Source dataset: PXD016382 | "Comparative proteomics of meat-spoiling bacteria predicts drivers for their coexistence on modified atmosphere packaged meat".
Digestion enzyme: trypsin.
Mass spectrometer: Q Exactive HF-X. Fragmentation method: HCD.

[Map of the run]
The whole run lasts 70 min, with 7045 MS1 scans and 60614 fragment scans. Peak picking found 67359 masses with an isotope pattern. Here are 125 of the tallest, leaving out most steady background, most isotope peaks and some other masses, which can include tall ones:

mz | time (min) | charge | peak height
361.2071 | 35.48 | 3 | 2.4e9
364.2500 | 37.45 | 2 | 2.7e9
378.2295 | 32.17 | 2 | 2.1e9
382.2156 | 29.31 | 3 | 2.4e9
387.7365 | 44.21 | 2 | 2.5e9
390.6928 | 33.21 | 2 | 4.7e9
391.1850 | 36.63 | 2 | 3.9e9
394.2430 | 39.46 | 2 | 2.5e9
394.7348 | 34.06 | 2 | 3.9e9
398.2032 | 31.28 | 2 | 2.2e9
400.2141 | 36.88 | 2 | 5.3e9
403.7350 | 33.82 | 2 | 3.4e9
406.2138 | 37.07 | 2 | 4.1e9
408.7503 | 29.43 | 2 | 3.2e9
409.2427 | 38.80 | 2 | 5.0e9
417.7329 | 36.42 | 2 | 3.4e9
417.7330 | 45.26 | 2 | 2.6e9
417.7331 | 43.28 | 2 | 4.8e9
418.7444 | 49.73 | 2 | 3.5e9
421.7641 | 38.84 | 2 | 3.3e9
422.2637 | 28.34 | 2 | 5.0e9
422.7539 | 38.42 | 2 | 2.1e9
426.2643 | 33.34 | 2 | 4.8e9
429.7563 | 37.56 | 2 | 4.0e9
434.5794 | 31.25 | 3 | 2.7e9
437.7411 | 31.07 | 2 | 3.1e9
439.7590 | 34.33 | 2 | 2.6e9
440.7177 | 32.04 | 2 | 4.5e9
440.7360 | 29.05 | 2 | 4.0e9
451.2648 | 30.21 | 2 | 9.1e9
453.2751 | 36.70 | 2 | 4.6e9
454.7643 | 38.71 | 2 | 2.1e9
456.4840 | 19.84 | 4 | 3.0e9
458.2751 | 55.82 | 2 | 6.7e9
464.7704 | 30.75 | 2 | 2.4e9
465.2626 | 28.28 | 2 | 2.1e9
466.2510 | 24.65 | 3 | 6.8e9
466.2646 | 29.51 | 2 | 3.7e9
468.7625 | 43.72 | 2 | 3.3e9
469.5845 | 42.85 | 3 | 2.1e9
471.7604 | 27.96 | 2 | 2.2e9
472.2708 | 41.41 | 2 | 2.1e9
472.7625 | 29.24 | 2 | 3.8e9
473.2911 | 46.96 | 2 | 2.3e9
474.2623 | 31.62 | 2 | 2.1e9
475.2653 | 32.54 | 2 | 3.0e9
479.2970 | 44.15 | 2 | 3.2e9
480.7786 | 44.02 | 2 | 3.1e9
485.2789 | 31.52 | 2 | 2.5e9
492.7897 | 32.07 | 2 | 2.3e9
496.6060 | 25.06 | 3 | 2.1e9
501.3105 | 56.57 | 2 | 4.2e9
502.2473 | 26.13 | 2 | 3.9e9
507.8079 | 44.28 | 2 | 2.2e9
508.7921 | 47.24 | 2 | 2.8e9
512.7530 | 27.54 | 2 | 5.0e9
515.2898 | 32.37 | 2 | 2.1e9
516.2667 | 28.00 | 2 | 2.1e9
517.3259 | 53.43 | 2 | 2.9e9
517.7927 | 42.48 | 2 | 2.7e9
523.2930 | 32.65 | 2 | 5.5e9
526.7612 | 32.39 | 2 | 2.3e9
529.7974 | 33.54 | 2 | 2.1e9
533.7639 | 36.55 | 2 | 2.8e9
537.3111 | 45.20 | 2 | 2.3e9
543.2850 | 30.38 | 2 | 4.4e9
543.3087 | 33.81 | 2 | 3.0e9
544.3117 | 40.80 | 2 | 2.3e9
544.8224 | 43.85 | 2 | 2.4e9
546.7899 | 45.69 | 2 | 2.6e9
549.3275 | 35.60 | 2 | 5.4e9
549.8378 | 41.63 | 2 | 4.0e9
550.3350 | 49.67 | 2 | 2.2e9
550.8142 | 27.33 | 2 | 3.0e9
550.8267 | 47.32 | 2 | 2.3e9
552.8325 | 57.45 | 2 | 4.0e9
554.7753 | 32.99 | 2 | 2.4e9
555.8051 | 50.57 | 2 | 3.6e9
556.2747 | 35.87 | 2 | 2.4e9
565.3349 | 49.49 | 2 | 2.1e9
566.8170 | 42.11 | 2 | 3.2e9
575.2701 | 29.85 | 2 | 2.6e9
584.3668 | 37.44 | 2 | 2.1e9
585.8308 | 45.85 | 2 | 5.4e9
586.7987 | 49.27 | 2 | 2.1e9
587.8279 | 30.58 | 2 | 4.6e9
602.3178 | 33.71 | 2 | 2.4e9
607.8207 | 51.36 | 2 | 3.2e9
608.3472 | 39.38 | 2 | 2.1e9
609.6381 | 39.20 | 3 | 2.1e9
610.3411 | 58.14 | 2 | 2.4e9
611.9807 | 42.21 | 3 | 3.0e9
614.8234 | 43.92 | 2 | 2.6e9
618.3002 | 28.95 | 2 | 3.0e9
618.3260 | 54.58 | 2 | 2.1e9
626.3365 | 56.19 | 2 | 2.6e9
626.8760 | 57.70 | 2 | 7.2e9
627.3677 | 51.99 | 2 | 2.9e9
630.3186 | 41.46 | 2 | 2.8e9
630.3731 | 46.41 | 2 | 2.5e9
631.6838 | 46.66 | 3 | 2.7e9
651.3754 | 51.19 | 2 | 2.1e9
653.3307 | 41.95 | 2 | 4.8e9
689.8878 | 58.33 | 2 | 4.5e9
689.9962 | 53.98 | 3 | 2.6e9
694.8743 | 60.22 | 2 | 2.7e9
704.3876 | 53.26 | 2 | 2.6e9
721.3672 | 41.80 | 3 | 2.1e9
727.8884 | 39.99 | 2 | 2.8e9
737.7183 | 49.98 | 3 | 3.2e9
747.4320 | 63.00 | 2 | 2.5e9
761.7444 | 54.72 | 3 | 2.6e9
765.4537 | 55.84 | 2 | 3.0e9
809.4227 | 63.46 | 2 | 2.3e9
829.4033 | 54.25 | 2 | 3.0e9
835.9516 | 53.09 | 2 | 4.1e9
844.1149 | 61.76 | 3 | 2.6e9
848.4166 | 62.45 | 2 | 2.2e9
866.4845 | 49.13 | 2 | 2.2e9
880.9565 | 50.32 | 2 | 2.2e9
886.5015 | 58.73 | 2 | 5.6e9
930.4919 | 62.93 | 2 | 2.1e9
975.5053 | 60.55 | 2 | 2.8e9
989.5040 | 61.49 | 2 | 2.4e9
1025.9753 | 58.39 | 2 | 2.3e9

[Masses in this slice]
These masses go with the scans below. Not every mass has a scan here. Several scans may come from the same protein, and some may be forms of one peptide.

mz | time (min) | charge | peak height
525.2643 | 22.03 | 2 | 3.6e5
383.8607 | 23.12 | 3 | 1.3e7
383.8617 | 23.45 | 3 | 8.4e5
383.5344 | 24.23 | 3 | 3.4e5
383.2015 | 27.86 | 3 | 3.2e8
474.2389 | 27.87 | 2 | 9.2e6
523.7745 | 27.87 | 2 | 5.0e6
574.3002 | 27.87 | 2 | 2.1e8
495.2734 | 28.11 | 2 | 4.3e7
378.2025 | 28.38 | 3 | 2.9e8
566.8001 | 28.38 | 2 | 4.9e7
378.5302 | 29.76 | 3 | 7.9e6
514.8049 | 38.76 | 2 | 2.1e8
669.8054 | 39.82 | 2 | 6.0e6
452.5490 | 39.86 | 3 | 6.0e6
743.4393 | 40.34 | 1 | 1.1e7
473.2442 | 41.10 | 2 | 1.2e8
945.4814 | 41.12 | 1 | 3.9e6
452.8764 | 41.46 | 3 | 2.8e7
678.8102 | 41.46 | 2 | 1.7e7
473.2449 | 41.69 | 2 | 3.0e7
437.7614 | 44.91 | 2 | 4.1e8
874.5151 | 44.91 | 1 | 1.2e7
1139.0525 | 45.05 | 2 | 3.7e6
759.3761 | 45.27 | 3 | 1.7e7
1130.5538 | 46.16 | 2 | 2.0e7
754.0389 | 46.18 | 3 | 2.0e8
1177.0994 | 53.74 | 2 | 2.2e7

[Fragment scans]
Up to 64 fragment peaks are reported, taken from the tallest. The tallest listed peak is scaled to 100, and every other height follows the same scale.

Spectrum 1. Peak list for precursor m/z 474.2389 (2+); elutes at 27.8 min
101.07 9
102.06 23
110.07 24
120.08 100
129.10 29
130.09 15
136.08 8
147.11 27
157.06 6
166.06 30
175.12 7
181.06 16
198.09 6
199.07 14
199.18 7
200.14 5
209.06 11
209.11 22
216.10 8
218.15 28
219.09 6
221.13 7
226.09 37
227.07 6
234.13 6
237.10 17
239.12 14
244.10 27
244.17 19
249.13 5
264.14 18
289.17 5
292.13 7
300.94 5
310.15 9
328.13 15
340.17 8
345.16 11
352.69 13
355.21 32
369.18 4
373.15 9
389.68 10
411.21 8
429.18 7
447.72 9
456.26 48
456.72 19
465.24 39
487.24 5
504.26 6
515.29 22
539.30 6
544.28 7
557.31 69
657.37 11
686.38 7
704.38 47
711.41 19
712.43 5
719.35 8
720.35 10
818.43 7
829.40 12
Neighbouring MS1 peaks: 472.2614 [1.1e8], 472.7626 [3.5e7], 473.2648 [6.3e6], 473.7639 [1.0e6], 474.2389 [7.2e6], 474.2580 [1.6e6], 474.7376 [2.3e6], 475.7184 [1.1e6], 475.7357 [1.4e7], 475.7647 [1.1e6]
Assigned peaks:
mz,ion
147.11,y1
218.15,y2
355.21,y3
456.26,y4
557.31,y5
704.38,y6
352.69,y6²⁺
818.43,y7
244.10,b2
129.10,y1-H2O
130.09,y1-NH3
200.14,y2-H2O
539.30,y5-H2O
686.38,y6-H2O
226.09,b2-H2O
227.07,b2-NH3
373.15,b3-H2O
102.06,a1
216.10,a2
465.24,precursor-H2O²⁺
209.11,int. HA
221.13,int. FT-CO
239.12,int. TH
249.13,int. FT
310.15,int. THA
340.17,int. TTH
487.24,int. FTTH
110.07,imm H
120.08,imm F
Assignment: ENFTTHAK
Estimated probability: 0.99
Lower-ranked matches: none in contention

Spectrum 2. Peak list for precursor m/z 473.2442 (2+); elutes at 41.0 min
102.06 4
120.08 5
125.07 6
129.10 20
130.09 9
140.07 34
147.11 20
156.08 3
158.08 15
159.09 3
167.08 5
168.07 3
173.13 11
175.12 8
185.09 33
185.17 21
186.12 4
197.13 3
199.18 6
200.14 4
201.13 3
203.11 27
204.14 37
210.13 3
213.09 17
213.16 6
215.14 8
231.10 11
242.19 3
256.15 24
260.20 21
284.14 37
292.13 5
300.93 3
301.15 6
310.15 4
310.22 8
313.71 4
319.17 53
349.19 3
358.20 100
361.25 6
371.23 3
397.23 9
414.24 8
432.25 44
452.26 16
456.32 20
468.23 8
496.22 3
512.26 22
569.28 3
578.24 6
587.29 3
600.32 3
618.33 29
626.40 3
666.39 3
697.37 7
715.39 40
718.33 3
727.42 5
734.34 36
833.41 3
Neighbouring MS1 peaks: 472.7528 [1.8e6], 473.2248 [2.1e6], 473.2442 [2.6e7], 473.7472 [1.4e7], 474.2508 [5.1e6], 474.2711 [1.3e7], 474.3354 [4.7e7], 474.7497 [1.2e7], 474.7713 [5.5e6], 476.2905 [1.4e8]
Assigned peaks:
mz,ion
147.11,y1
204.14,y2
319.17,y3
432.25,y4
618.33,y5
715.39,y6
358.20,y6²⁺
231.10,b2
129.10,y1-H2O
130.09,y1-NH3
186.12,y2-H2O
414.24,y4-H2O
301.15,y5-NH3²⁺
213.09,b2-H2O
310.15,b3-H2O
496.22,b4-H2O
102.06,a1
203.11,a2
256.15,int. PW-CO
284.14,int. PW
397.23,int. PWL
512.26,int. PWLN(+0.98)
569.28,int. PWLN(+0.98)G
159.09,imm W
Assignment: ETPWLN(+0.98)GK
Estimated probability: 0.99
Lower-ranked matches: none in contention

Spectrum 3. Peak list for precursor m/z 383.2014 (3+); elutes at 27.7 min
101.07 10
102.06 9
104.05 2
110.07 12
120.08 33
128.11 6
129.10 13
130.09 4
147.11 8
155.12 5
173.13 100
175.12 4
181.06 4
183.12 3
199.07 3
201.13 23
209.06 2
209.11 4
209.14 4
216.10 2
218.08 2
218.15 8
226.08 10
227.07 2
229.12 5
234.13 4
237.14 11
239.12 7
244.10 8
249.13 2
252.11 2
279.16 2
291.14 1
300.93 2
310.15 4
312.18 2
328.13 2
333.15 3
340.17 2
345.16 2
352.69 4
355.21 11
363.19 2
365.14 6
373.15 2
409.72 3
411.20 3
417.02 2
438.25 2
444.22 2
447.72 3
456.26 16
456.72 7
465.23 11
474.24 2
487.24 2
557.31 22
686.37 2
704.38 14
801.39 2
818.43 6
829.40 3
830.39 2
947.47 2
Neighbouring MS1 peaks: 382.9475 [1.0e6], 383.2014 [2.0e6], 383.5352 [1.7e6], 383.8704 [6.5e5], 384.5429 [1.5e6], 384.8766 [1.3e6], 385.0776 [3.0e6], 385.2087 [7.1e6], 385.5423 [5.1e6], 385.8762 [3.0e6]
Relative to scan 1, the neutral mass is about 200.12 Da heavier. The two peak together, so the shorter may have broken off the longer in the ion source. Shared peaks include scan 1's y1, y2, y3, y4, y5, y6, y6²⁺ and y7. Shifted by that mass: scan 1's b2 to 444.22 (b4 here).
Assigned peaks:
mz,ion
147.11,y1
218.15,y2
355.21,y3
456.26,y4
557.31,y5
279.16,y5²⁺
704.38,y6
352.69,y6²⁺
818.43,y7
409.72,y7²⁺
947.47,y8
474.24,y8²⁺
201.13,b2
444.22,b4
129.10,y1-H2O
130.09,y1-NH3
438.25,y4-H2O
686.37,y6-H2O
465.23,y8-H2O²⁺
183.12,b2-H2O
456.72,b8-H2O²⁺
173.13,a2
209.11,int. HA
216.10,int. EN-CO
226.08,int. EN-H2O
229.12,int. VE
239.12,int. TH
244.10,int. EN
249.13,int. FT
310.15,int. THA
340.17,int. TTH
411.20,int. TTHA
102.06,imm E
110.07,imm H
120.08,imm F
Assignment: TVENFTTHAK
Estimated probability: 0.99
Lower-ranked matches: none in contention

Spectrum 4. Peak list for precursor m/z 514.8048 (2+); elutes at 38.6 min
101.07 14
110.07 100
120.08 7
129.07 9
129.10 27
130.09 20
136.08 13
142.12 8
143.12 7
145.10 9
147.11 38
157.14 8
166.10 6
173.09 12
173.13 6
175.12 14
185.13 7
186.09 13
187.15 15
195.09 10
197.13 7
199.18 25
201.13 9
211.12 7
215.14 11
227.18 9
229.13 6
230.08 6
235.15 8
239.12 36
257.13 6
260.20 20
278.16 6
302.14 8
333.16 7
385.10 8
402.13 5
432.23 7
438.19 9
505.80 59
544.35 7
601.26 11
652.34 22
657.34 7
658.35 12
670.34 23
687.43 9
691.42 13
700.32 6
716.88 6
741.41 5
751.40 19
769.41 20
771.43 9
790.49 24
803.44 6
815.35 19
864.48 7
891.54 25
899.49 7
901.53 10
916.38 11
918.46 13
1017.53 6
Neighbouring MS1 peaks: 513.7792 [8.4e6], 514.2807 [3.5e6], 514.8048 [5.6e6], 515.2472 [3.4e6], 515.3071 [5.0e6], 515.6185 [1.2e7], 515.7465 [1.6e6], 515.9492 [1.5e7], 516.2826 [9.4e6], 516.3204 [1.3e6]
Assigned peaks:
mz,ion
147.11,y1
260.20,y2
544.35,y5
691.42,y6
790.49,y7
891.54,y8
239.12,b2
670.34,b6
769.41,b7
129.10,y1-H2O
130.09,y1-NH3
751.40,b7-H2O
864.48,b8-H2O
211.12,a2
741.41,a7
505.80,precursor-H2O²⁺
173.13,int. TV-CO
186.09,int. GQ
201.13,int. TV
333.16,int. FGQ
432.23,int. VFGQ
101.07,imm Q
110.07,imm H
120.08,imm F
Assignment: HTVFGQVIK
Estimated probability: 0.99
Lower-ranked matches: none in contention

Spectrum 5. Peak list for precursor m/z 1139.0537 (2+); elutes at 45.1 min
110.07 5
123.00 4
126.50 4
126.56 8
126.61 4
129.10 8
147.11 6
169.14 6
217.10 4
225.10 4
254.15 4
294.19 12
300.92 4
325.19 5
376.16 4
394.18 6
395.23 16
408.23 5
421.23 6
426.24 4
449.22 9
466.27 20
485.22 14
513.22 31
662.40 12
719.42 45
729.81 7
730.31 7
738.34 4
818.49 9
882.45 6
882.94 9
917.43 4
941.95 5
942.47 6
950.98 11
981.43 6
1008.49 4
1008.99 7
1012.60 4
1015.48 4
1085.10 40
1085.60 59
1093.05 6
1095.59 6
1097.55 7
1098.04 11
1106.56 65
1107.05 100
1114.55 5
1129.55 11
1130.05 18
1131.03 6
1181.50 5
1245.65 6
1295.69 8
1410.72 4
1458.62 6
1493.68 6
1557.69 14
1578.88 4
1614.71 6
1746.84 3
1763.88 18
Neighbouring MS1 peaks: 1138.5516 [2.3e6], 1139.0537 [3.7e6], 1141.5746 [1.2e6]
Assigned peaks:
mz,ion
147.11,y1
294.19,y2
395.23,y3
466.27,y4
662.40,y6
719.42,y7
818.49,y8
1095.59,y10
1295.69,y12
1410.72,y13
1763.88,y16
882.45,y16²⁺
950.98,y17²⁺
1008.49,y18²⁺
376.16,b3
513.22,b4
738.34,b6
981.43,b8
1181.50,b10
1458.62,b12
729.81,b12²⁺
1557.69,b13
1614.71,b14
129.10,y1-H2O
1746.84,y16-NH3
942.47,y17-NH3²⁺
449.22,b4-CH4SO
1493.68,b13-CH4SO
485.22,a4
1106.56,precursor-CH4SO²⁺
1129.55,precursor-H2O²⁺
1130.05,precursor-NH3²⁺
254.15,int. VGP
325.19,int. GPVA
110.07,imm H
730.31,b12²⁺+i
882.94,y16²⁺+i
1008.99,y18²⁺+i
1107.05,precursor-CH4SO²⁺+i
Assignment: M(+15.99)IDHPQQDAENYVGPVATFK picked at isotope +1
Estimated probability: 0.99
Lower-ranked matches: none in contention

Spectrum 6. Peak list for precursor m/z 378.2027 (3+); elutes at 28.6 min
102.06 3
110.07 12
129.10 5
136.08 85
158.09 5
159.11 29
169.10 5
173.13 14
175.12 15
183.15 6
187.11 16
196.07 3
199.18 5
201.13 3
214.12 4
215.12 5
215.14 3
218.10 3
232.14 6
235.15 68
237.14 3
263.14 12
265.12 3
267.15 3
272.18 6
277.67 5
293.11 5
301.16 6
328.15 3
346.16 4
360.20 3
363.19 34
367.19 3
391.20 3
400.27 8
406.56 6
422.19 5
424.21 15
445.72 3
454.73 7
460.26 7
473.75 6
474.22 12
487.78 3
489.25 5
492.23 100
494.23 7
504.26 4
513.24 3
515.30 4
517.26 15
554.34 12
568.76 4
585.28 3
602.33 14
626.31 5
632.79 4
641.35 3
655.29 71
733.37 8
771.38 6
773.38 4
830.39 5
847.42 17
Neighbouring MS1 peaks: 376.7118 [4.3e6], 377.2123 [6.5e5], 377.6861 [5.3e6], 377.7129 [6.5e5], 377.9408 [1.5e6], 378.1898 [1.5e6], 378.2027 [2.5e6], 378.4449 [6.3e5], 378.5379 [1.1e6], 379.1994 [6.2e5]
Assigned peaks:
mz,ion
175.12,y1
272.18,y2
400.27,y3
515.30,y4
602.33,y5
733.37,y6
367.19,y6²⁺
847.42,y7
424.21,y7²⁺
473.75,y8²⁺
517.26,y9²⁺
187.11,b2
158.09,y1-NH3
830.39,y7-NH3
169.10,b2-H2O
159.11,a2
301.16,int. SVN
Assignment: VSVNMSDKPR
Estimated probability: 0.99
Lower-ranked matches: none in contention

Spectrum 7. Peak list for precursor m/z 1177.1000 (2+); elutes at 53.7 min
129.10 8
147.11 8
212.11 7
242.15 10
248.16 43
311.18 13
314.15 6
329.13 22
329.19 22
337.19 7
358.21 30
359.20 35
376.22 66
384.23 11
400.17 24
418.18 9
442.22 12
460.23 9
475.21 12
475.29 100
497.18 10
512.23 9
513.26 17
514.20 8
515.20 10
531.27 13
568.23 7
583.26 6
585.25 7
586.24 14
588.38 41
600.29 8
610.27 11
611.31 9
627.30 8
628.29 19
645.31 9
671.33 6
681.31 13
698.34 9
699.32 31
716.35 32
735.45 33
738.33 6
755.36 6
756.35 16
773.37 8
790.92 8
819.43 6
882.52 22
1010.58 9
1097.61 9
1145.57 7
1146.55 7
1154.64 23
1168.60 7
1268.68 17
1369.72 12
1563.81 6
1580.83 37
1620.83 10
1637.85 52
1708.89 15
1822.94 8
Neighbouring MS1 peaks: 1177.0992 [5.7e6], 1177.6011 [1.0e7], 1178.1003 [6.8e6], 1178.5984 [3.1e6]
Assigned peaks:
mz,ion
147.11,y1
248.16,y2
376.22,y3
475.29,y4
588.38,y5
735.45,y6
882.52,y7
1010.58,y8
1097.61,y9
1154.64,y10
1268.68,y11
1369.72,y12
1580.83,y14
790.92,y14²⁺
1637.85,y15
819.43,y15²⁺
1708.89,y16
1822.94,y17
242.15,b3
329.19,b4
460.23,b5
531.27,b6
645.31,b7
716.35,b8
773.37,b9
129.10,y1-H2O
358.21,y3-H2O
359.20,y3-NH3
1563.81,y14-NH3
1620.83,y15-NH3
311.18,b4-H2O
442.22,b5-H2O
513.26,b6-H2O
627.30,b7-H2O
628.29,b7-NH3
698.34,b8-H2O
699.32,b8-NH3
755.36,b9-H2O
756.35,b9-NH3
212.11,int. PN
314.15,int. ANAG
Assignment: GALSMANAGPNTNGSQFFIVQTK
Estimated probability: 0.99
Lower-ranked matches: none in contention

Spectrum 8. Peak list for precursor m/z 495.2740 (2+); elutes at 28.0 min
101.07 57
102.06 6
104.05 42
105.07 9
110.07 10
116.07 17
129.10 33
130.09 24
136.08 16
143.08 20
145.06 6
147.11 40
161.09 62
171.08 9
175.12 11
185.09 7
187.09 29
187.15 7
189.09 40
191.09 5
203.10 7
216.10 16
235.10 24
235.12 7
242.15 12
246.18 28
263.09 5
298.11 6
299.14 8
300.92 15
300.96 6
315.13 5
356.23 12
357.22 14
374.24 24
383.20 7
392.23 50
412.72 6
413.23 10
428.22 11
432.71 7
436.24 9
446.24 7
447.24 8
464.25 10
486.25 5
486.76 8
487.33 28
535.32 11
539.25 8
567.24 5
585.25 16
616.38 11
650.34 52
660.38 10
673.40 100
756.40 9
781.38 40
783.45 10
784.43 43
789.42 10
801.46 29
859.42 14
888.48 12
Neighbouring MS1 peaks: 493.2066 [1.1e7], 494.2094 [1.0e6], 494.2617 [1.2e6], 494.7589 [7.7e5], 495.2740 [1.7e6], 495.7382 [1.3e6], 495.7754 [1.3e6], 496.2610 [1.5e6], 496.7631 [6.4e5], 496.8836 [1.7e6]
Assigned peaks:
mz,ion
147.11,y1
246.18,y2
374.24,y3
487.33,y4
616.38,y5
673.40,y6
801.46,y7
888.48,y8
189.09,b2
129.10,y1-H2O
130.09,y1-NH3
356.23,y3-H2O
357.22,y3-NH3
783.45,y7-H2O
784.43,y7-NH3
392.23,y7-H2O²⁺
436.24,y8-NH3²⁺
171.08,b2-H2O
299.14,b3-H2O
161.09,a2
486.76,precursor-NH3²⁺
216.10,int. SQ
242.15,int. IQ
315.13,int. QGE
428.22,int. QGEI
101.07,imm Q
102.06,imm E
Assignment: TSQGEIQVK
Estimated probability: 0.99
Lower-ranked matches: none in contention

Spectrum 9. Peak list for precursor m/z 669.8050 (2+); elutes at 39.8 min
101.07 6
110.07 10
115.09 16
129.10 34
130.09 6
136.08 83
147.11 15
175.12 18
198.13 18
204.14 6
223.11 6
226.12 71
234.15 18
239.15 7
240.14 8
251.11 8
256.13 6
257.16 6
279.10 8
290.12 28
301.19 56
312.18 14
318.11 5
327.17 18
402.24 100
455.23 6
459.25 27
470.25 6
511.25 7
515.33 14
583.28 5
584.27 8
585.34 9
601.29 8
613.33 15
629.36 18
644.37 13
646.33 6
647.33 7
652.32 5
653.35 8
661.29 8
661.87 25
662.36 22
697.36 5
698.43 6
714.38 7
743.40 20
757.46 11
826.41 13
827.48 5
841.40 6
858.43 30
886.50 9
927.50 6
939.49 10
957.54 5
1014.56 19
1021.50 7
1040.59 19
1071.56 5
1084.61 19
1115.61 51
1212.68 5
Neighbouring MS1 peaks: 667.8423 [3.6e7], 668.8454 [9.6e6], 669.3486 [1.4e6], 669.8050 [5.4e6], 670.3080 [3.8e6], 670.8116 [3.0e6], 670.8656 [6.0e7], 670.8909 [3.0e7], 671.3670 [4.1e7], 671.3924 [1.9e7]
Assigned peaks:
mz,ion
175.12,y1
312.18,y2
459.25,y3
629.36,y5
743.40,y6
858.43,y7
1021.50,y8
511.25,y8²⁺
318.11,b3
841.40,y7-NH3
584.27,y9-NH3²⁺
290.12,a3
661.29,precursor-NH3²⁺
110.07,imm H
136.08,imm Y
Assignment: N(-17.03)GYYDNGIFHR
Estimated probability: 0.60
Lower-ranked matches: none in contention

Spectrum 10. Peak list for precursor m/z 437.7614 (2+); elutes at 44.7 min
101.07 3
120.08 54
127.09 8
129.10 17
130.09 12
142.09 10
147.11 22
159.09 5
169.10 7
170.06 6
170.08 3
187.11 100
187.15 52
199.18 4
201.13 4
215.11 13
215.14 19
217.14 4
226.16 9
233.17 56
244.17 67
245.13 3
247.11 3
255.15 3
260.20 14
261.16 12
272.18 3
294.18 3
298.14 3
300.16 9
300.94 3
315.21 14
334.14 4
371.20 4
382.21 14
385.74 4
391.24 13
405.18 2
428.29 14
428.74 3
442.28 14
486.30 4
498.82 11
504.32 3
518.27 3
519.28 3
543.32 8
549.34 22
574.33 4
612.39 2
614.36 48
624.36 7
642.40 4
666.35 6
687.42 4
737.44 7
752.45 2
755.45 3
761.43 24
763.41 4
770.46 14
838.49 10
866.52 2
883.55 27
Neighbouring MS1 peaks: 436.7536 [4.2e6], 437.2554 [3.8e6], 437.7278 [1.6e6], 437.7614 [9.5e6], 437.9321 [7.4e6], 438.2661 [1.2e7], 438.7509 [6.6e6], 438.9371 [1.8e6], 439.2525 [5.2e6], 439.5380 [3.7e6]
Assigned peaks:
mz,ion
147.11,y1
244.17,y2
315.21,y3
428.29,y4
543.32,y5
614.36,y6
761.43,y7
261.16,b2
129.10,y1-H2O
130.09,y1-NH3
226.16,y2-H2O
233.17,a2
300.16,int. ADI
334.14,int. FAD
371.20,int. ADIA
120.08,imm F
Assignment: LFADIAPK
Estimated probability: 0.99
Lower-ranked matches: none in contention

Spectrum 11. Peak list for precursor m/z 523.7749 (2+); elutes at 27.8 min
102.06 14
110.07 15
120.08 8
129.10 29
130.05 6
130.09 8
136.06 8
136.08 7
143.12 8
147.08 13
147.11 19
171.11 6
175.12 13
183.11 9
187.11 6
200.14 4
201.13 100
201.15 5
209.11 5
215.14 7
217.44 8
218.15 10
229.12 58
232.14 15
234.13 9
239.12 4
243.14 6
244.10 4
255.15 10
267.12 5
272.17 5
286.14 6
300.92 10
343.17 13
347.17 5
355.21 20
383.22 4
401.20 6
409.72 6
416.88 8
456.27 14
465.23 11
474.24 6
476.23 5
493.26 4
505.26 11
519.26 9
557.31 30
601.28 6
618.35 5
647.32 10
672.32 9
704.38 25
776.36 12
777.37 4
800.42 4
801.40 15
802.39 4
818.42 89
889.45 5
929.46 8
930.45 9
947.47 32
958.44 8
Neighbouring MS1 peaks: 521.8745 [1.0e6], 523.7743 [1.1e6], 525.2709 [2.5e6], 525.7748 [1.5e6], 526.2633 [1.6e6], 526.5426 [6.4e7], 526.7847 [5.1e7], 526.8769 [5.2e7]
Compared with scan 1, the neutral mass is about 99.07 Da heavier. The two peak together, so the shorter may have broken off the longer in the ion source. Recurring here: scan 1's y1, y2, y3, y5, y6 and y7. Shifted by that mass: that scan's b2 to 343.17 (b3 here).
Assigned peaks:
mz,ion
147.11,y1
218.15,y2
355.21,y3
557.31,y5
704.38,y6
818.42,y7
409.72,y7²⁺
947.47,y8
474.24,y8²⁺
229.12,b2
343.17,b3
129.10,y1-H2O
130.09,y1-NH3
200.14,y2-H2O
800.42,y7-H2O
801.40,y7-NH3
401.20,y7-NH3²⁺
929.46,y8-H2O
930.45,y8-NH3
465.23,y8-H2O²⁺
201.13,a2
209.11,int. HA
239.12,int. TH
244.10,int. EN
102.06,imm E
110.07,imm H
120.08,imm F
Assignment: VENFTTHAK
Estimated probability: 0.99
Lower-ranked matches: none in contention

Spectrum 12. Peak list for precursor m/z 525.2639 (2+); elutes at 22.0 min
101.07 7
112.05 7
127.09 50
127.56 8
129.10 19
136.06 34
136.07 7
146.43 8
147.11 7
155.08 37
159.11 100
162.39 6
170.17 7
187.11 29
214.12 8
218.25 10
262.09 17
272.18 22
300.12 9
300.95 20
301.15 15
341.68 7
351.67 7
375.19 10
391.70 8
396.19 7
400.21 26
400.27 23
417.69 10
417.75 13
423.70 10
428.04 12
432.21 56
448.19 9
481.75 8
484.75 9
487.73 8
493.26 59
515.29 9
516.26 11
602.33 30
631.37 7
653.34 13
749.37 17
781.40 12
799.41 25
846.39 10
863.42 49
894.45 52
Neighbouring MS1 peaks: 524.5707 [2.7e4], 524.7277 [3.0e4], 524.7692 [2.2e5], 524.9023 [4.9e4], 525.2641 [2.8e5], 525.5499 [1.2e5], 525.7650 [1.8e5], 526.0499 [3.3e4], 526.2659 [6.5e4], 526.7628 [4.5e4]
Relative to scan 6, this peptide measures about 83.07 Da lighter. Recurring here: that scan's y2, y3, y4 and y5. Shifted by that mass, divided by the ion's charge: that scan's y8²⁺ to 432.21 (y7²⁺ here).
Assigned peaks:
mz,ion
272.18,y2
400.27,y3
515.29,y4
602.33,y5
749.37,y6
375.19,y6²⁺
863.42,y7
432.21,y7²⁺
481.75,y8²⁺
187.11,b2
301.15,b3
448.19,b4
846.39,y7-NH3
400.21,y7-CH4SO²⁺
423.70,y7-NH3²⁺
159.11,a2
493.26,precursor-CH4SO²⁺
516.26,precursor-H2O²⁺
214.12,int. VN
262.09,int. NM(+15.99)
Assignment: SVNM(+15.99)SDKPR
Estimated probability: 0.99
Lower-ranked matches: none in contention

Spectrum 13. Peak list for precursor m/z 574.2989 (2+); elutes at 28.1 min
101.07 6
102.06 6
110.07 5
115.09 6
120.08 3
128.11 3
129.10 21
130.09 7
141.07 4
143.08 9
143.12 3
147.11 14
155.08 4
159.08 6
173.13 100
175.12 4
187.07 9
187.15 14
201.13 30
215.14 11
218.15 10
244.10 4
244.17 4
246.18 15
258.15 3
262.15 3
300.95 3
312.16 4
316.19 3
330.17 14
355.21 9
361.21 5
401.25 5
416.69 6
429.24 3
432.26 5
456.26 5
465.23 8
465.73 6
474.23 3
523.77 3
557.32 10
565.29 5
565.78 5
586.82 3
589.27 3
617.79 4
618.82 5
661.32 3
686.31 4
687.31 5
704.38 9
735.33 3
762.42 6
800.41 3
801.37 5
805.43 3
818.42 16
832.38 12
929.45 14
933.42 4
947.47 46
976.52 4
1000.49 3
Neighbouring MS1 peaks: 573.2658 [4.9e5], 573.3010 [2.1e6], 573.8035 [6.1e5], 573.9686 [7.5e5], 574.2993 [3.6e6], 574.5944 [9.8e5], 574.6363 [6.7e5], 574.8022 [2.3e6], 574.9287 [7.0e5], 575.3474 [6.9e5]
Same neutral mass as scan 3, in a different charge state and at about the same time. Shared peaks include that scan's y1, y2, y3, y4, y6, y7, y8 and y8²⁺.
Assigned peaks:
mz,ion
147.11,y1
218.15,y2
355.21,y3
456.26,y4
704.38,y6
818.42,y7
947.47,y8
474.23,y8²⁺
523.77,y9²⁺
201.13,b2
330.17,b3
465.73,b8²⁺
129.10,y1-H2O
130.09,y1-NH3
800.41,y7-H2O
929.45,y8-H2O
465.23,y8-H2O²⁺
312.16,b3-H2O
173.13,a2
565.29,precursor-H2O²⁺
565.78,precursor-NH3²⁺
244.10,int. EN
102.06,imm E
110.07,imm H
120.08,imm F
Assignment: TVENFTTHAK
Estimated probability: 0.99
Lower-ranked matches: none in contention

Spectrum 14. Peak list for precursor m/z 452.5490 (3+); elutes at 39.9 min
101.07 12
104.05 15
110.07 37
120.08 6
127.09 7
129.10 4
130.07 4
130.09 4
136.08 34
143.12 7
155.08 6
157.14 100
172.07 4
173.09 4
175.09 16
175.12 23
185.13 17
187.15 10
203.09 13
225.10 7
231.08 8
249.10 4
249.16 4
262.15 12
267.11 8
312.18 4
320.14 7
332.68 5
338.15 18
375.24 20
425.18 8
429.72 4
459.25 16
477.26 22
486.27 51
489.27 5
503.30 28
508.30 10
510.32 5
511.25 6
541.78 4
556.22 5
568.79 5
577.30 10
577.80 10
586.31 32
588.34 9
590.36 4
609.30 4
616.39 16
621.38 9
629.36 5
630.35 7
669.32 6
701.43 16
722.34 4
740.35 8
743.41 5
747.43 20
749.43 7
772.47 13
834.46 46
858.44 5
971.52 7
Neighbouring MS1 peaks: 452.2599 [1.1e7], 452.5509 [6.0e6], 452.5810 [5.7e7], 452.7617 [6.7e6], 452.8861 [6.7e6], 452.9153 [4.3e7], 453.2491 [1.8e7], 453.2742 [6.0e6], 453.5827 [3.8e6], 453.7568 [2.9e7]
Assigned peaks:
mz,ion
175.12,y1
312.18,y2
459.25,y3
629.36,y5
743.41,y6
858.44,y7
429.72,y7²⁺
511.25,y8²⁺
172.07,b2
110.07,imm H
120.08,imm F
136.08,imm Y
Assignment: NGYYDNGIFHR
Estimated probability: 0.99
Lower-ranked matches: none in contention

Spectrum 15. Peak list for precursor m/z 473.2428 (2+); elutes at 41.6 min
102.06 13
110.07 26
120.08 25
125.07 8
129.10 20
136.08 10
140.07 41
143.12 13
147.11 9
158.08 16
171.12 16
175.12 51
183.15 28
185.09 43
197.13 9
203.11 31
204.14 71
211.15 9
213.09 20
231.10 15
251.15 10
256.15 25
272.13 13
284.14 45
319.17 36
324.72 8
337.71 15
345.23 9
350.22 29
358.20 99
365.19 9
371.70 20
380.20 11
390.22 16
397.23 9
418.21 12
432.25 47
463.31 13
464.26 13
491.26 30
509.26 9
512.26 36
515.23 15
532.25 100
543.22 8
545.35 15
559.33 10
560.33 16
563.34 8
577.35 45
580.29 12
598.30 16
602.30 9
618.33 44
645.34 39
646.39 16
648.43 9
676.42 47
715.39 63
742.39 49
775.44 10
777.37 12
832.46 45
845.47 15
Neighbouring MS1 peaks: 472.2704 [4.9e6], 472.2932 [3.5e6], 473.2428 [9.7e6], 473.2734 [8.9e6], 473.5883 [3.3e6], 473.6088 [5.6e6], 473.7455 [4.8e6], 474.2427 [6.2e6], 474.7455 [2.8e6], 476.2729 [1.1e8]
Same precursor as scan 2. Shared peaks include scan 2's b2, y1, y2, y3, y4, y5, y6 and y6²⁺.
Assigned peaks:
mz,ion
147.11,y1
204.14,y2
319.17,y3
432.25,y4
618.33,y5
715.39,y6
358.20,y6²⁺
231.10,b2
129.10,y1-H2O
213.09,b2-H2O
102.06,a1
203.11,a2
397.23,int. PWL
512.26,int. PWLN(+0.98)
Assignment: ETPWLN(+0.98)GK
Estimated probability: 0.99
Lower-ranked matches: none in contention

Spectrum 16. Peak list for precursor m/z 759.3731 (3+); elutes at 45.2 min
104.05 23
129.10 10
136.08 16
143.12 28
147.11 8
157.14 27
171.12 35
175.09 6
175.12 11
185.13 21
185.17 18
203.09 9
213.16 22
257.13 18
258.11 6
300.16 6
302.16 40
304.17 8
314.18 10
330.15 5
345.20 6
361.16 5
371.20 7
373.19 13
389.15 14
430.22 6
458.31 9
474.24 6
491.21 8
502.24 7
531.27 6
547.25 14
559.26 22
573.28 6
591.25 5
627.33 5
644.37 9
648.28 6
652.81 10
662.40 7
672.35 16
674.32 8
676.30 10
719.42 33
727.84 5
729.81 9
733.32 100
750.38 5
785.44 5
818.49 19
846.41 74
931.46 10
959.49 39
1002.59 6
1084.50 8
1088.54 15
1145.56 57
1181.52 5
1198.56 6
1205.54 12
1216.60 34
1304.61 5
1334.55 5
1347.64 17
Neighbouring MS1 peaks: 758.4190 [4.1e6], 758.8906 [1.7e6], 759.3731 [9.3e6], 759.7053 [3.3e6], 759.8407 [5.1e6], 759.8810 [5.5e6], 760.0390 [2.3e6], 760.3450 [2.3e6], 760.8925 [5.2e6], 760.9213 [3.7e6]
Assigned peaks:
mz,ion
147.11,y1
662.40,y6
719.42,y7
818.49,y8
491.21,b8²⁺
591.25,b10²⁺
648.28,b11²⁺
729.81,b12²⁺
129.10,y1-H2O
361.16,b6-NH3²⁺
104.05,imm M
136.08,imm Y
Assignment: M(+15.99)IDHPQQDAENYVGPVATFK
Estimated probability: 0.90
Lower-ranked matches: none in contention

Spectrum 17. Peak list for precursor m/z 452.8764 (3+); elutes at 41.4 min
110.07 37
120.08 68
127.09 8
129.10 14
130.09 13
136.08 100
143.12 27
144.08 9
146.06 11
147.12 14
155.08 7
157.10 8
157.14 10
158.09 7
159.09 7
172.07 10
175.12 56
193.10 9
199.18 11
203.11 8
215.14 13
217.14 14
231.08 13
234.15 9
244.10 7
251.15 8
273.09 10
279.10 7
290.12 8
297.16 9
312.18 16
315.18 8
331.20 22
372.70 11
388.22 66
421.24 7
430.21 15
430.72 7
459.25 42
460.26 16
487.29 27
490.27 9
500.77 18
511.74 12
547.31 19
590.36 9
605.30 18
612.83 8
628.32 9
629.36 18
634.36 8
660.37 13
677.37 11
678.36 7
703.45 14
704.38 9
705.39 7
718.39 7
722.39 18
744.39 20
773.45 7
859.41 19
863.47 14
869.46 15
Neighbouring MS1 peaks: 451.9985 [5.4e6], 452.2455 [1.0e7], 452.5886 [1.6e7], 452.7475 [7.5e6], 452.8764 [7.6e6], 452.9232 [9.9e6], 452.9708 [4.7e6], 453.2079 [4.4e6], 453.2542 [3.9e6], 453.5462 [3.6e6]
Compared with scan 14, this peptide measures about 0.98 Da heavier. Shared peaks include scan 14's b2, y1, y2, y3 and y5. Shifted by that mass, divided by the ion's charge: that scan's y6 to 744.39, y7 to 859.41, y7²⁺ to 430.21, y8²⁺ to 511.74.
Assigned peaks:
mz,ion
175.12,y1
312.18,y2
459.25,y3
629.36,y5
315.18,y5²⁺
744.39,y6
372.70,y6²⁺
859.41,y7
430.21,y7²⁺
511.74,y8²⁺
172.07,b2
158.09,y1-NH3
144.08,a2
279.10,int. YD
110.07,imm H
120.08,imm F
136.08,imm Y
Assignment: NGYYDN(+0.98)GIFHR
Estimated probability: 0.99
Lower-ranked matches: none in contention

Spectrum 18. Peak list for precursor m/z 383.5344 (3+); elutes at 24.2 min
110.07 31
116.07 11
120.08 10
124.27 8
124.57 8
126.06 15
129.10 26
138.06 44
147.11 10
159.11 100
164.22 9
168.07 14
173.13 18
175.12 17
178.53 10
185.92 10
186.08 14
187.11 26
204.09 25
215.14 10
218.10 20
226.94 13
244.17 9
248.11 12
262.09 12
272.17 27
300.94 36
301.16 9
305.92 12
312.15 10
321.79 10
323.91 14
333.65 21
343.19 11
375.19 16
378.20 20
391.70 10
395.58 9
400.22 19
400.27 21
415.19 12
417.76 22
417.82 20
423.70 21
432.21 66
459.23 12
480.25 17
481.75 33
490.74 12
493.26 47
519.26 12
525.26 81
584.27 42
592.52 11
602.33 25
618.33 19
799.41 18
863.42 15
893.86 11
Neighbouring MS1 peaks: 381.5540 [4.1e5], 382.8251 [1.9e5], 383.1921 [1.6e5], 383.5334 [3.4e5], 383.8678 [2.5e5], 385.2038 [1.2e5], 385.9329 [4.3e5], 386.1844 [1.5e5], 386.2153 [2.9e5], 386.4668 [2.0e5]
Relative to scan 6, this peptide measures about 16.00 Da heavier. The peaks in common include that scan's b2, y1, y2, y3 and y5. Moved by the same mass, divided by the ion's charge: that scan's y6²⁺ to 375.19, y7 to 863.42, y7²⁺ to 432.21, y8²⁺ to 481.75, y9²⁺ to 525.26.
Assigned peaks:
mz,ion
175.12,y1
272.17,y2
400.27,y3
602.33,y5
375.19,y6²⁺
863.42,y7
432.21,y7²⁺
481.75,y8²⁺
525.26,y9²⁺
187.11,b2
343.19,y6-CH4SO²⁺
799.41,y7-CH4SO
423.70,y7-NH3²⁺
493.26,y9-CH4SO²⁺
159.11,a2
301.16,int. SVN
Assignment: VSVNM(+15.99)SDKPR
Estimated probability: 0.99
Lower-ranked matches: none in contention

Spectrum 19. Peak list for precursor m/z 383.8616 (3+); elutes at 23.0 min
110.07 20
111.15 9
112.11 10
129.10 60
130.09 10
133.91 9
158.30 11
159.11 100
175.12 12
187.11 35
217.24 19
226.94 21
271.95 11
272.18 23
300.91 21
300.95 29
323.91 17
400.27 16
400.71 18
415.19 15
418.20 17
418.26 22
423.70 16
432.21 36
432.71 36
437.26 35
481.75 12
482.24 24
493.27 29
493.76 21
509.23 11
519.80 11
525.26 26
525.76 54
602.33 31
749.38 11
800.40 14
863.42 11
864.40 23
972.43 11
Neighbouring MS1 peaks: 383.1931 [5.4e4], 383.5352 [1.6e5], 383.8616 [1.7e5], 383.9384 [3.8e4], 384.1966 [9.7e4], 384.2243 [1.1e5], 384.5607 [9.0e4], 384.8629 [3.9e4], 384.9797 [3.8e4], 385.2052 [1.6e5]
Relative to scan 18, the neutral mass is about 0.98 Da heavier. Recurring here: that scan's b2, y1, y2, y3 and y5. Shifted by that mass, divided by the ion's charge: that scan's y7 to 864.40, y7²⁺ to 432.71, y8²⁺ to 482.24, y9²⁺ to 525.76.
Assigned peaks:
mz,ion
175.12,y1
272.18,y2
400.27,y3
602.33,y5
749.38,y6
864.40,y7
432.71,y7²⁺
482.24,y8²⁺
525.76,y9²⁺
187.11,b2
800.40,y7-CH4SO
400.71,y7-CH4SO²⁺
423.70,y7-H2O²⁺
159.11,a2
Assignment: VSVN(+0.98)M(+15.99)SDKPR
Estimated probability: 0.90
Lower-ranked matches: none in contention

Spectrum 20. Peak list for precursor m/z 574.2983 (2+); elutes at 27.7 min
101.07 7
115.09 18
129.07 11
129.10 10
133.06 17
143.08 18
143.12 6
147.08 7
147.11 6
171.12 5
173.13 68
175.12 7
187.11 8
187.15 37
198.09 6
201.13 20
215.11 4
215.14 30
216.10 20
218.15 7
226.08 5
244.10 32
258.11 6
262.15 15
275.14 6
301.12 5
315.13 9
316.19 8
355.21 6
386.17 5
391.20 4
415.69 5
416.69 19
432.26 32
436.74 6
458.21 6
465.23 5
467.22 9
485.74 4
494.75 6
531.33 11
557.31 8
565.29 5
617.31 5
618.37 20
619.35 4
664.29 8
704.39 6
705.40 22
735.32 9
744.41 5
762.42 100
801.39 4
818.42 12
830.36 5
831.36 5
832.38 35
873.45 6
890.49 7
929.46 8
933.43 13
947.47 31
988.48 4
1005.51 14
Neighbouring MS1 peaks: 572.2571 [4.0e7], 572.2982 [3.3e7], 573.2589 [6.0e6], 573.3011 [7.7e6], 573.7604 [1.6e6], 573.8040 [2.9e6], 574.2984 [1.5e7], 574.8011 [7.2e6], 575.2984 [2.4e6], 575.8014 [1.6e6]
Same neutral mass as scan 3, at another charge and at about the same time. Shared peaks include scan 3's b2, y1, y2, y3, y5, y6, y7 and y8.
Assigned peaks:
mz,ion
147.11,y1
218.15,y2
355.21,y3
557.31,y5
704.39,y6
818.42,y7
947.47,y8
201.13,b2
129.10,y1-H2O
801.39,y7-NH3
929.46,y8-H2O
465.23,y8-H2O²⁺
173.13,a2
565.29,precursor-H2O²⁺
Assignment: TVENFTTHAK
Estimated probability: 0.99
Lower-ranked matches: none in contention

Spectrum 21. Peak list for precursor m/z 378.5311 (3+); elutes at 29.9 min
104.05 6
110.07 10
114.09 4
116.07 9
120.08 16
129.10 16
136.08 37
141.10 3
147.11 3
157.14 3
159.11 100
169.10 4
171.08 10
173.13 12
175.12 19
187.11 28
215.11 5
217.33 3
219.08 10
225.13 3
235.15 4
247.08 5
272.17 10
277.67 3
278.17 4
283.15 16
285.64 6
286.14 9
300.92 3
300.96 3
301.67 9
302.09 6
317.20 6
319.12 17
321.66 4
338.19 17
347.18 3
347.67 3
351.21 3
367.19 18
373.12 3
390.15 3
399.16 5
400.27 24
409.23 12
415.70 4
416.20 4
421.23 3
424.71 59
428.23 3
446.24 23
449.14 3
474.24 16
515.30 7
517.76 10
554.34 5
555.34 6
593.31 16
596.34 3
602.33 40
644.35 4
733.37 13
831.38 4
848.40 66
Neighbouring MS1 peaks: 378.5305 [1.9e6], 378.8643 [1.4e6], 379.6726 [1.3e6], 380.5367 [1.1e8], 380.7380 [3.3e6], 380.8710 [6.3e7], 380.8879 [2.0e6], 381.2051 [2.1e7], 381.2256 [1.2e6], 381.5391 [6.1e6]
Compared with scan 6, the neutral mass is about 0.99 Da heavier. The peaks in common include scan 6's b2, y1, y2, y3, y4, y5, y6 and y6²⁺. Moved by the same mass, divided by the ion's charge: that scan's y7 to 848.40, y7²⁺ to 424.71, y8²⁺ to 474.24, y9²⁺ to 517.76.
Assigned peaks:
mz,ion
175.12,y1
272.17,y2
400.27,y3
515.30,y4
602.33,y5
301.67,y5²⁺
733.37,y6
367.19,y6²⁺
848.40,y7
424.71,y7²⁺
474.24,y8²⁺
517.76,y9²⁺
187.11,b2
831.38,y7-NH3
415.70,y7-H2O²⁺
416.20,y7-NH3²⁺
169.10,b2-H2O
159.11,a2
215.11,int. VN(+0.98)
219.08,int. MS
247.08,int. N(+0.98)M
449.14,int. N(+0.98)MSD
104.05,imm M
Assignment: VSVN(+0.98)MSDKPR
Estimated probability: 0.99
Lower-ranked matches: none in contention

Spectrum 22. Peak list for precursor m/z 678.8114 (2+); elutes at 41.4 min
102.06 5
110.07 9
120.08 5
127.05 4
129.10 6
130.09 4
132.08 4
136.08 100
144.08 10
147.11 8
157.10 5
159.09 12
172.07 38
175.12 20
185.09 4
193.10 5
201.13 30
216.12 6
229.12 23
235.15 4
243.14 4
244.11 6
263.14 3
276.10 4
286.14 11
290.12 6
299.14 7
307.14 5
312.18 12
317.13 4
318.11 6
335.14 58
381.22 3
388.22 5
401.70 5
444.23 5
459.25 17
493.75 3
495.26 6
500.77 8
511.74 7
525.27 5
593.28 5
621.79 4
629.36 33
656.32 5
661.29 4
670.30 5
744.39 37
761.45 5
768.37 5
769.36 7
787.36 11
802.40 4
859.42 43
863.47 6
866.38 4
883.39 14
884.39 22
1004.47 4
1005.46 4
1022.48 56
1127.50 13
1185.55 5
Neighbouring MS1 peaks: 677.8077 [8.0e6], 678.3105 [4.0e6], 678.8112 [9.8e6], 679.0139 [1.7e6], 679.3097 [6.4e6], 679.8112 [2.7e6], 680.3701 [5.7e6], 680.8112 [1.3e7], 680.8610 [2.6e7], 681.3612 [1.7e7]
Same neutral mass as scan 17, at another charge and at about the same time. The peaks in common include scan 17's b2, y1, y2, y3, y5, y6, y7 and y8²⁺.
Assigned peaks:
mz,ion
175.12,y1
312.18,y2
459.25,y3
629.36,y5
744.39,y6
859.42,y7
1022.48,y8
511.74,y8²⁺
1185.55,y9
593.28,y9²⁺
621.79,y10²⁺
172.07,b2
335.14,b3
1004.47,y8-H2O
1005.46,y8-NH3
317.13,b3-H2O
318.11,b3-NH3
144.08,a2
307.14,a3
670.30,precursor-NH3²⁺
286.14,int. N(+0.98)GI
110.07,imm H
120.08,imm F
136.08,imm Y
Assignment: NGYYDN(+0.98)GIFHR
Estimated probability: 0.99
Lower-ranked matches: none in contention

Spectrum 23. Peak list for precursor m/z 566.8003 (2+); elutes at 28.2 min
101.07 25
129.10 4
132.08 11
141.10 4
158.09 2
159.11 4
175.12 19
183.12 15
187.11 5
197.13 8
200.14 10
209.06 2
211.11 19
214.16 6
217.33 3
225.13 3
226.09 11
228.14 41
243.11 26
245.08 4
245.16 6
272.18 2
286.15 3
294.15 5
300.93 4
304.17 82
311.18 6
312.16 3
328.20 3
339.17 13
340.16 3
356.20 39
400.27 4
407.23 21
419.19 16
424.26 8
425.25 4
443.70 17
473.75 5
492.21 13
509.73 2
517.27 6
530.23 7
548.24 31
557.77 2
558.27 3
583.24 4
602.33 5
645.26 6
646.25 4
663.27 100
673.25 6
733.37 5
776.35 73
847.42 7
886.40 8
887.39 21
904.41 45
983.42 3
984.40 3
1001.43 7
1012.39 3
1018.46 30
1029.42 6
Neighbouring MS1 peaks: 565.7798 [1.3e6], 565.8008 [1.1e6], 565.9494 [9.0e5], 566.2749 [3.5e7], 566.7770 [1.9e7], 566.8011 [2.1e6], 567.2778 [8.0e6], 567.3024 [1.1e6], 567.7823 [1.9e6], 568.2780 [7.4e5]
The same neutral mass as scan 6, in a different charge state and at about the same time. Recurring here: scan 6's y1, y2, y3, y5, y6, y7, y8²⁺ and y9²⁺.
Assigned peaks:
mz,ion
175.12,y1
272.18,y2
400.27,y3
602.33,y5
733.37,y6
847.42,y7
473.75,y8²⁺
517.27,y9²⁺
187.11,b2
158.09,y1-NH3
159.11,a2
Assignment: VSVNMSDKPR
Estimated probability: 0.90
Lower-ranked matches: none in contention

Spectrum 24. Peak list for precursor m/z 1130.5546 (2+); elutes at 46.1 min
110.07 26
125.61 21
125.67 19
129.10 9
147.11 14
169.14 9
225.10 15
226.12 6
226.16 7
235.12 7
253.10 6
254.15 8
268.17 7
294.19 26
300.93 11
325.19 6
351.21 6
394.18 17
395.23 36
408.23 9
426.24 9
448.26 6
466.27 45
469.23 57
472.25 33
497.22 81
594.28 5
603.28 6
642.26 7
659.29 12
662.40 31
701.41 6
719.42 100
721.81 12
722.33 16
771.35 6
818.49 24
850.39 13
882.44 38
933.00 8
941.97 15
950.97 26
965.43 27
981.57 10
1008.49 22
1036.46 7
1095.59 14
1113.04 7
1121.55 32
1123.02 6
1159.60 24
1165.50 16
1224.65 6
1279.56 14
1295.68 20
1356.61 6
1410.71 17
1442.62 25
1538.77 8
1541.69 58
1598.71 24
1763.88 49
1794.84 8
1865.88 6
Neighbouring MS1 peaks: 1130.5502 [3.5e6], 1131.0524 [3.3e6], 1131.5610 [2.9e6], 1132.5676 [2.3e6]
Against scan 16, the neutral mass is about 16.00 Da lighter. Shared peaks include scan 16's y1, y6, y7 and y8. Shifted by that mass, divided by the ion's charge: scan 16's b12²⁺ to 721.81.
Assigned peaks:
mz,ion
147.11,y1
294.19,y2
395.23,y3
466.27,y4
662.40,y6
719.42,y7
818.49,y8
1095.59,y10
1224.65,y11
1295.68,y12
1410.71,y13
1538.77,y14
1763.88,y16
882.44,y16²⁺
950.97,y17²⁺
1008.49,y18²⁺
497.22,b4
594.28,b5
722.33,b6
850.39,b7
965.43,b8
1036.46,b9
1165.50,b10
1279.56,b11
1442.62,b12
721.81,b12²⁺
1541.69,b13
771.35,b13²⁺
1598.71,b14
1794.84,b16
1865.88,b17
129.10,y1-H2O
448.26,y4-H2O
701.41,y7-H2O
941.97,y17-H2O²⁺
469.23,a4
1121.55,precursor-H2O²⁺
225.10,int. DH-CO
226.12,int. PQ
235.12,int. HP
253.10,int. DH
254.15,int. VGP
268.17,int. PVA
325.19,int. GPVA
110.07,imm H
Assignment: MIDHPQQDAENYVGPVATFK
Estimated probability: 0.99
Lower-ranked matches: none in contention

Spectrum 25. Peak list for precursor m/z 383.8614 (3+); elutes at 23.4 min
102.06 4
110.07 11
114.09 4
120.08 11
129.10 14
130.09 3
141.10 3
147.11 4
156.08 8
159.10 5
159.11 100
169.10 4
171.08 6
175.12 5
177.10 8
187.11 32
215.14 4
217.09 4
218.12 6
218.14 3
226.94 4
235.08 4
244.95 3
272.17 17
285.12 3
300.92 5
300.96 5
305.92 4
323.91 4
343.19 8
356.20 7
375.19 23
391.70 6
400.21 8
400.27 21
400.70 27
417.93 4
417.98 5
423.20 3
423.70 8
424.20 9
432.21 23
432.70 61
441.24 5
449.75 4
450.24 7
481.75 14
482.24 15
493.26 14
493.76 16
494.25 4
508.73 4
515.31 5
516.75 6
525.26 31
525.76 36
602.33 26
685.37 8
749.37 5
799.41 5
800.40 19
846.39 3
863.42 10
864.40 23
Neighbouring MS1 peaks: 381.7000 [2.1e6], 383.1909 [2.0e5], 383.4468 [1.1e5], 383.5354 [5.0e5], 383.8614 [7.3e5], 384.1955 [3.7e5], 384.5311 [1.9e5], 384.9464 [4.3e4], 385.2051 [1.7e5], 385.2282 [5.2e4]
Same precursor as scan 19 and at about the same time. Shared peaks include that scan's y2, y3, y5, y6, y7, y7²⁺, y8²⁺ and y9²⁺.
Assigned peaks:
mz,ion
175.12,y1
272.17,y2
400.27,y3
515.31,y4
602.33,y5
749.37,y6
375.19,y6²⁺
864.40,y7
432.70,y7²⁺
482.24,y8²⁺
525.76,y9²⁺
187.11,b2
685.37,y6-CH4SO
343.19,y6-CH4SO²⁺
800.40,y7-CH4SO
846.39,y7-H2O
400.70,y7-CH4SO²⁺
423.70,y7-H2O²⁺
424.20,y7-NH3²⁺
450.24,y8-CH4SO²⁺
516.75,y9-H2O²⁺
169.10,b2-H2O
159.11,a2
235.08,int. M(+15.99)S
Assignment: VSVN(+0.98)M(+15.99)SDKPR
Estimated probability: 0.95
Lower-ranked matches: none in contention

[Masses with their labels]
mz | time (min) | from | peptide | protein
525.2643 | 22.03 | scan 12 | SVNM(+15.99)SDKPR | Peptidyl-prolyl cis-trans isomerase (A0A9Q3SYD8)
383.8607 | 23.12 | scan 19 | VSVN(+0.98)M(+15.99)SDKPR | Peptidyl-prolyl cis-trans isomerase (A0A9Q3SYD8)
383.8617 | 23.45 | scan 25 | VSVN(+0.98)M(+15.99)SDKPR | Peptidyl-prolyl cis-trans isomerase (A0A9Q3SYD8)
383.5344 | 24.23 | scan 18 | VSVNM(+15.99)SDKPR | Peptidyl-prolyl cis-trans isomerase (A0A9Q3SYD8)
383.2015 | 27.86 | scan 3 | TVENFTTHAK | Peptidyl-prolyl cis-trans isomerase (A0A9Q3SYD8)
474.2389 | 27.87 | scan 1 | ENFTTHAK | Peptidyl-prolyl cis-trans isomerase (A0A9Q3SYD8)
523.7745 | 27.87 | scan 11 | VENFTTHAK | Peptidyl-prolyl cis-trans isomerase (A0A9Q3SYD8)
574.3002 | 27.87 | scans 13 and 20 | TVENFTTHAK | Peptidyl-prolyl cis-trans isomerase (A0A9Q3SYD8)
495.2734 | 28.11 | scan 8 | TSQGEIQVK | Peptidyl-prolyl cis-trans isomerase (A0A9Q3SYD8)
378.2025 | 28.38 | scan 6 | VSVNMSDKPR | Peptidyl-prolyl cis-trans isomerase (A0A9Q3SYD8)
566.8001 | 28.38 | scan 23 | VSVNMSDKPR | Peptidyl-prolyl cis-trans isomerase (A0A9Q3SYD8)
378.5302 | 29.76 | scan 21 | VSVN(+0.98)MSDKPR | Peptidyl-prolyl cis-trans isomerase (A0A9Q3SYD8)
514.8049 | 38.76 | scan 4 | HTVFGQVIK | Peptidyl-prolyl cis-trans isomerase (A0A9Q3SYD8)
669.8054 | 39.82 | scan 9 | N(-17.03)GYYDNGIFHR (uncertain) | Peptidyl-prolyl cis-trans isomerase (A0A9Q3SYD8), if the peptide is right
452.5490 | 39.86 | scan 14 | NGYYDNGIFHR | Peptidyl-prolyl cis-trans isomerase (A0A9Q3SYD8)
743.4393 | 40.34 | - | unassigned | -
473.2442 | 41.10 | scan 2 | ETPWLN(+0.98)GK | Peptidyl-prolyl cis-trans isomerase (A0A9Q3SYD8)
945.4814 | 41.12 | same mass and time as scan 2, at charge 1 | ETPWLN(+0.98)GK | Peptidyl-prolyl cis-trans isomerase (A0A9Q3SYD8)
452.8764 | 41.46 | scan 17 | NGYYDN(+0.98)GIFHR | Peptidyl-prolyl cis-trans isomerase (A0A9Q3SYD8)
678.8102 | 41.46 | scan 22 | NGYYDN(+0.98)GIFHR | Peptidyl-prolyl cis-trans isomerase (A0A9Q3SYD8)
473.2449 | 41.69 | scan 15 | ETPWLN(+0.98)GK | Peptidyl-prolyl cis-trans isomerase (A0A9Q3SYD8)
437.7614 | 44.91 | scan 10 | LFADIAPK | Peptidyl-prolyl cis-trans isomerase (A0A9Q3SYD8)
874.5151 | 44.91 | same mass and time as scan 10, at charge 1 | LFADIAPK | Peptidyl-prolyl cis-trans isomerase (A0A9Q3SYD8)
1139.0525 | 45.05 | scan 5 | M(+15.99)IDHPQQDAENYVGPVATFK picked at isotope +1 | Peptidyl-prolyl cis-trans isomerase (A0A9Q3SYD8)
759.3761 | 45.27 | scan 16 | M(+15.99)IDHPQQDAENYVGPVATFK | Peptidyl-prolyl cis-trans isomerase (A0A9Q3SYD8)
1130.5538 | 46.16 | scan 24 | MIDHPQQDAENYVGPVATFK | Peptidyl-prolyl cis-trans isomerase (A0A9Q3SYD8)
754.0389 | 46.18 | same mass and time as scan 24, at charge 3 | MIDHPQQDAENYVGPVATFK | Peptidyl-prolyl cis-trans isomerase (A0A9Q3SYD8)
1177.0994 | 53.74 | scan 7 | GALSMANAGPNTNGSQFFIVQTK | Peptidyl-prolyl cis-trans isomerase (A0A9Q3SYD8)

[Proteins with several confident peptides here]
- Scans 1, 2, 3, 4, 5, 6, 7, 8, 10, 11, 12, 13, 14, 15, 16, 17, 18, 19, 20, 21, 22, 23, 24 and 25: 12 peptides of Peptidyl-prolyl cis-trans isomerase (C122C_1012, A0A9Q3SYD8). These scans cover residues 1-58, 98-137 and 148-157 of its 169 residues. Scan 9 may belong here too.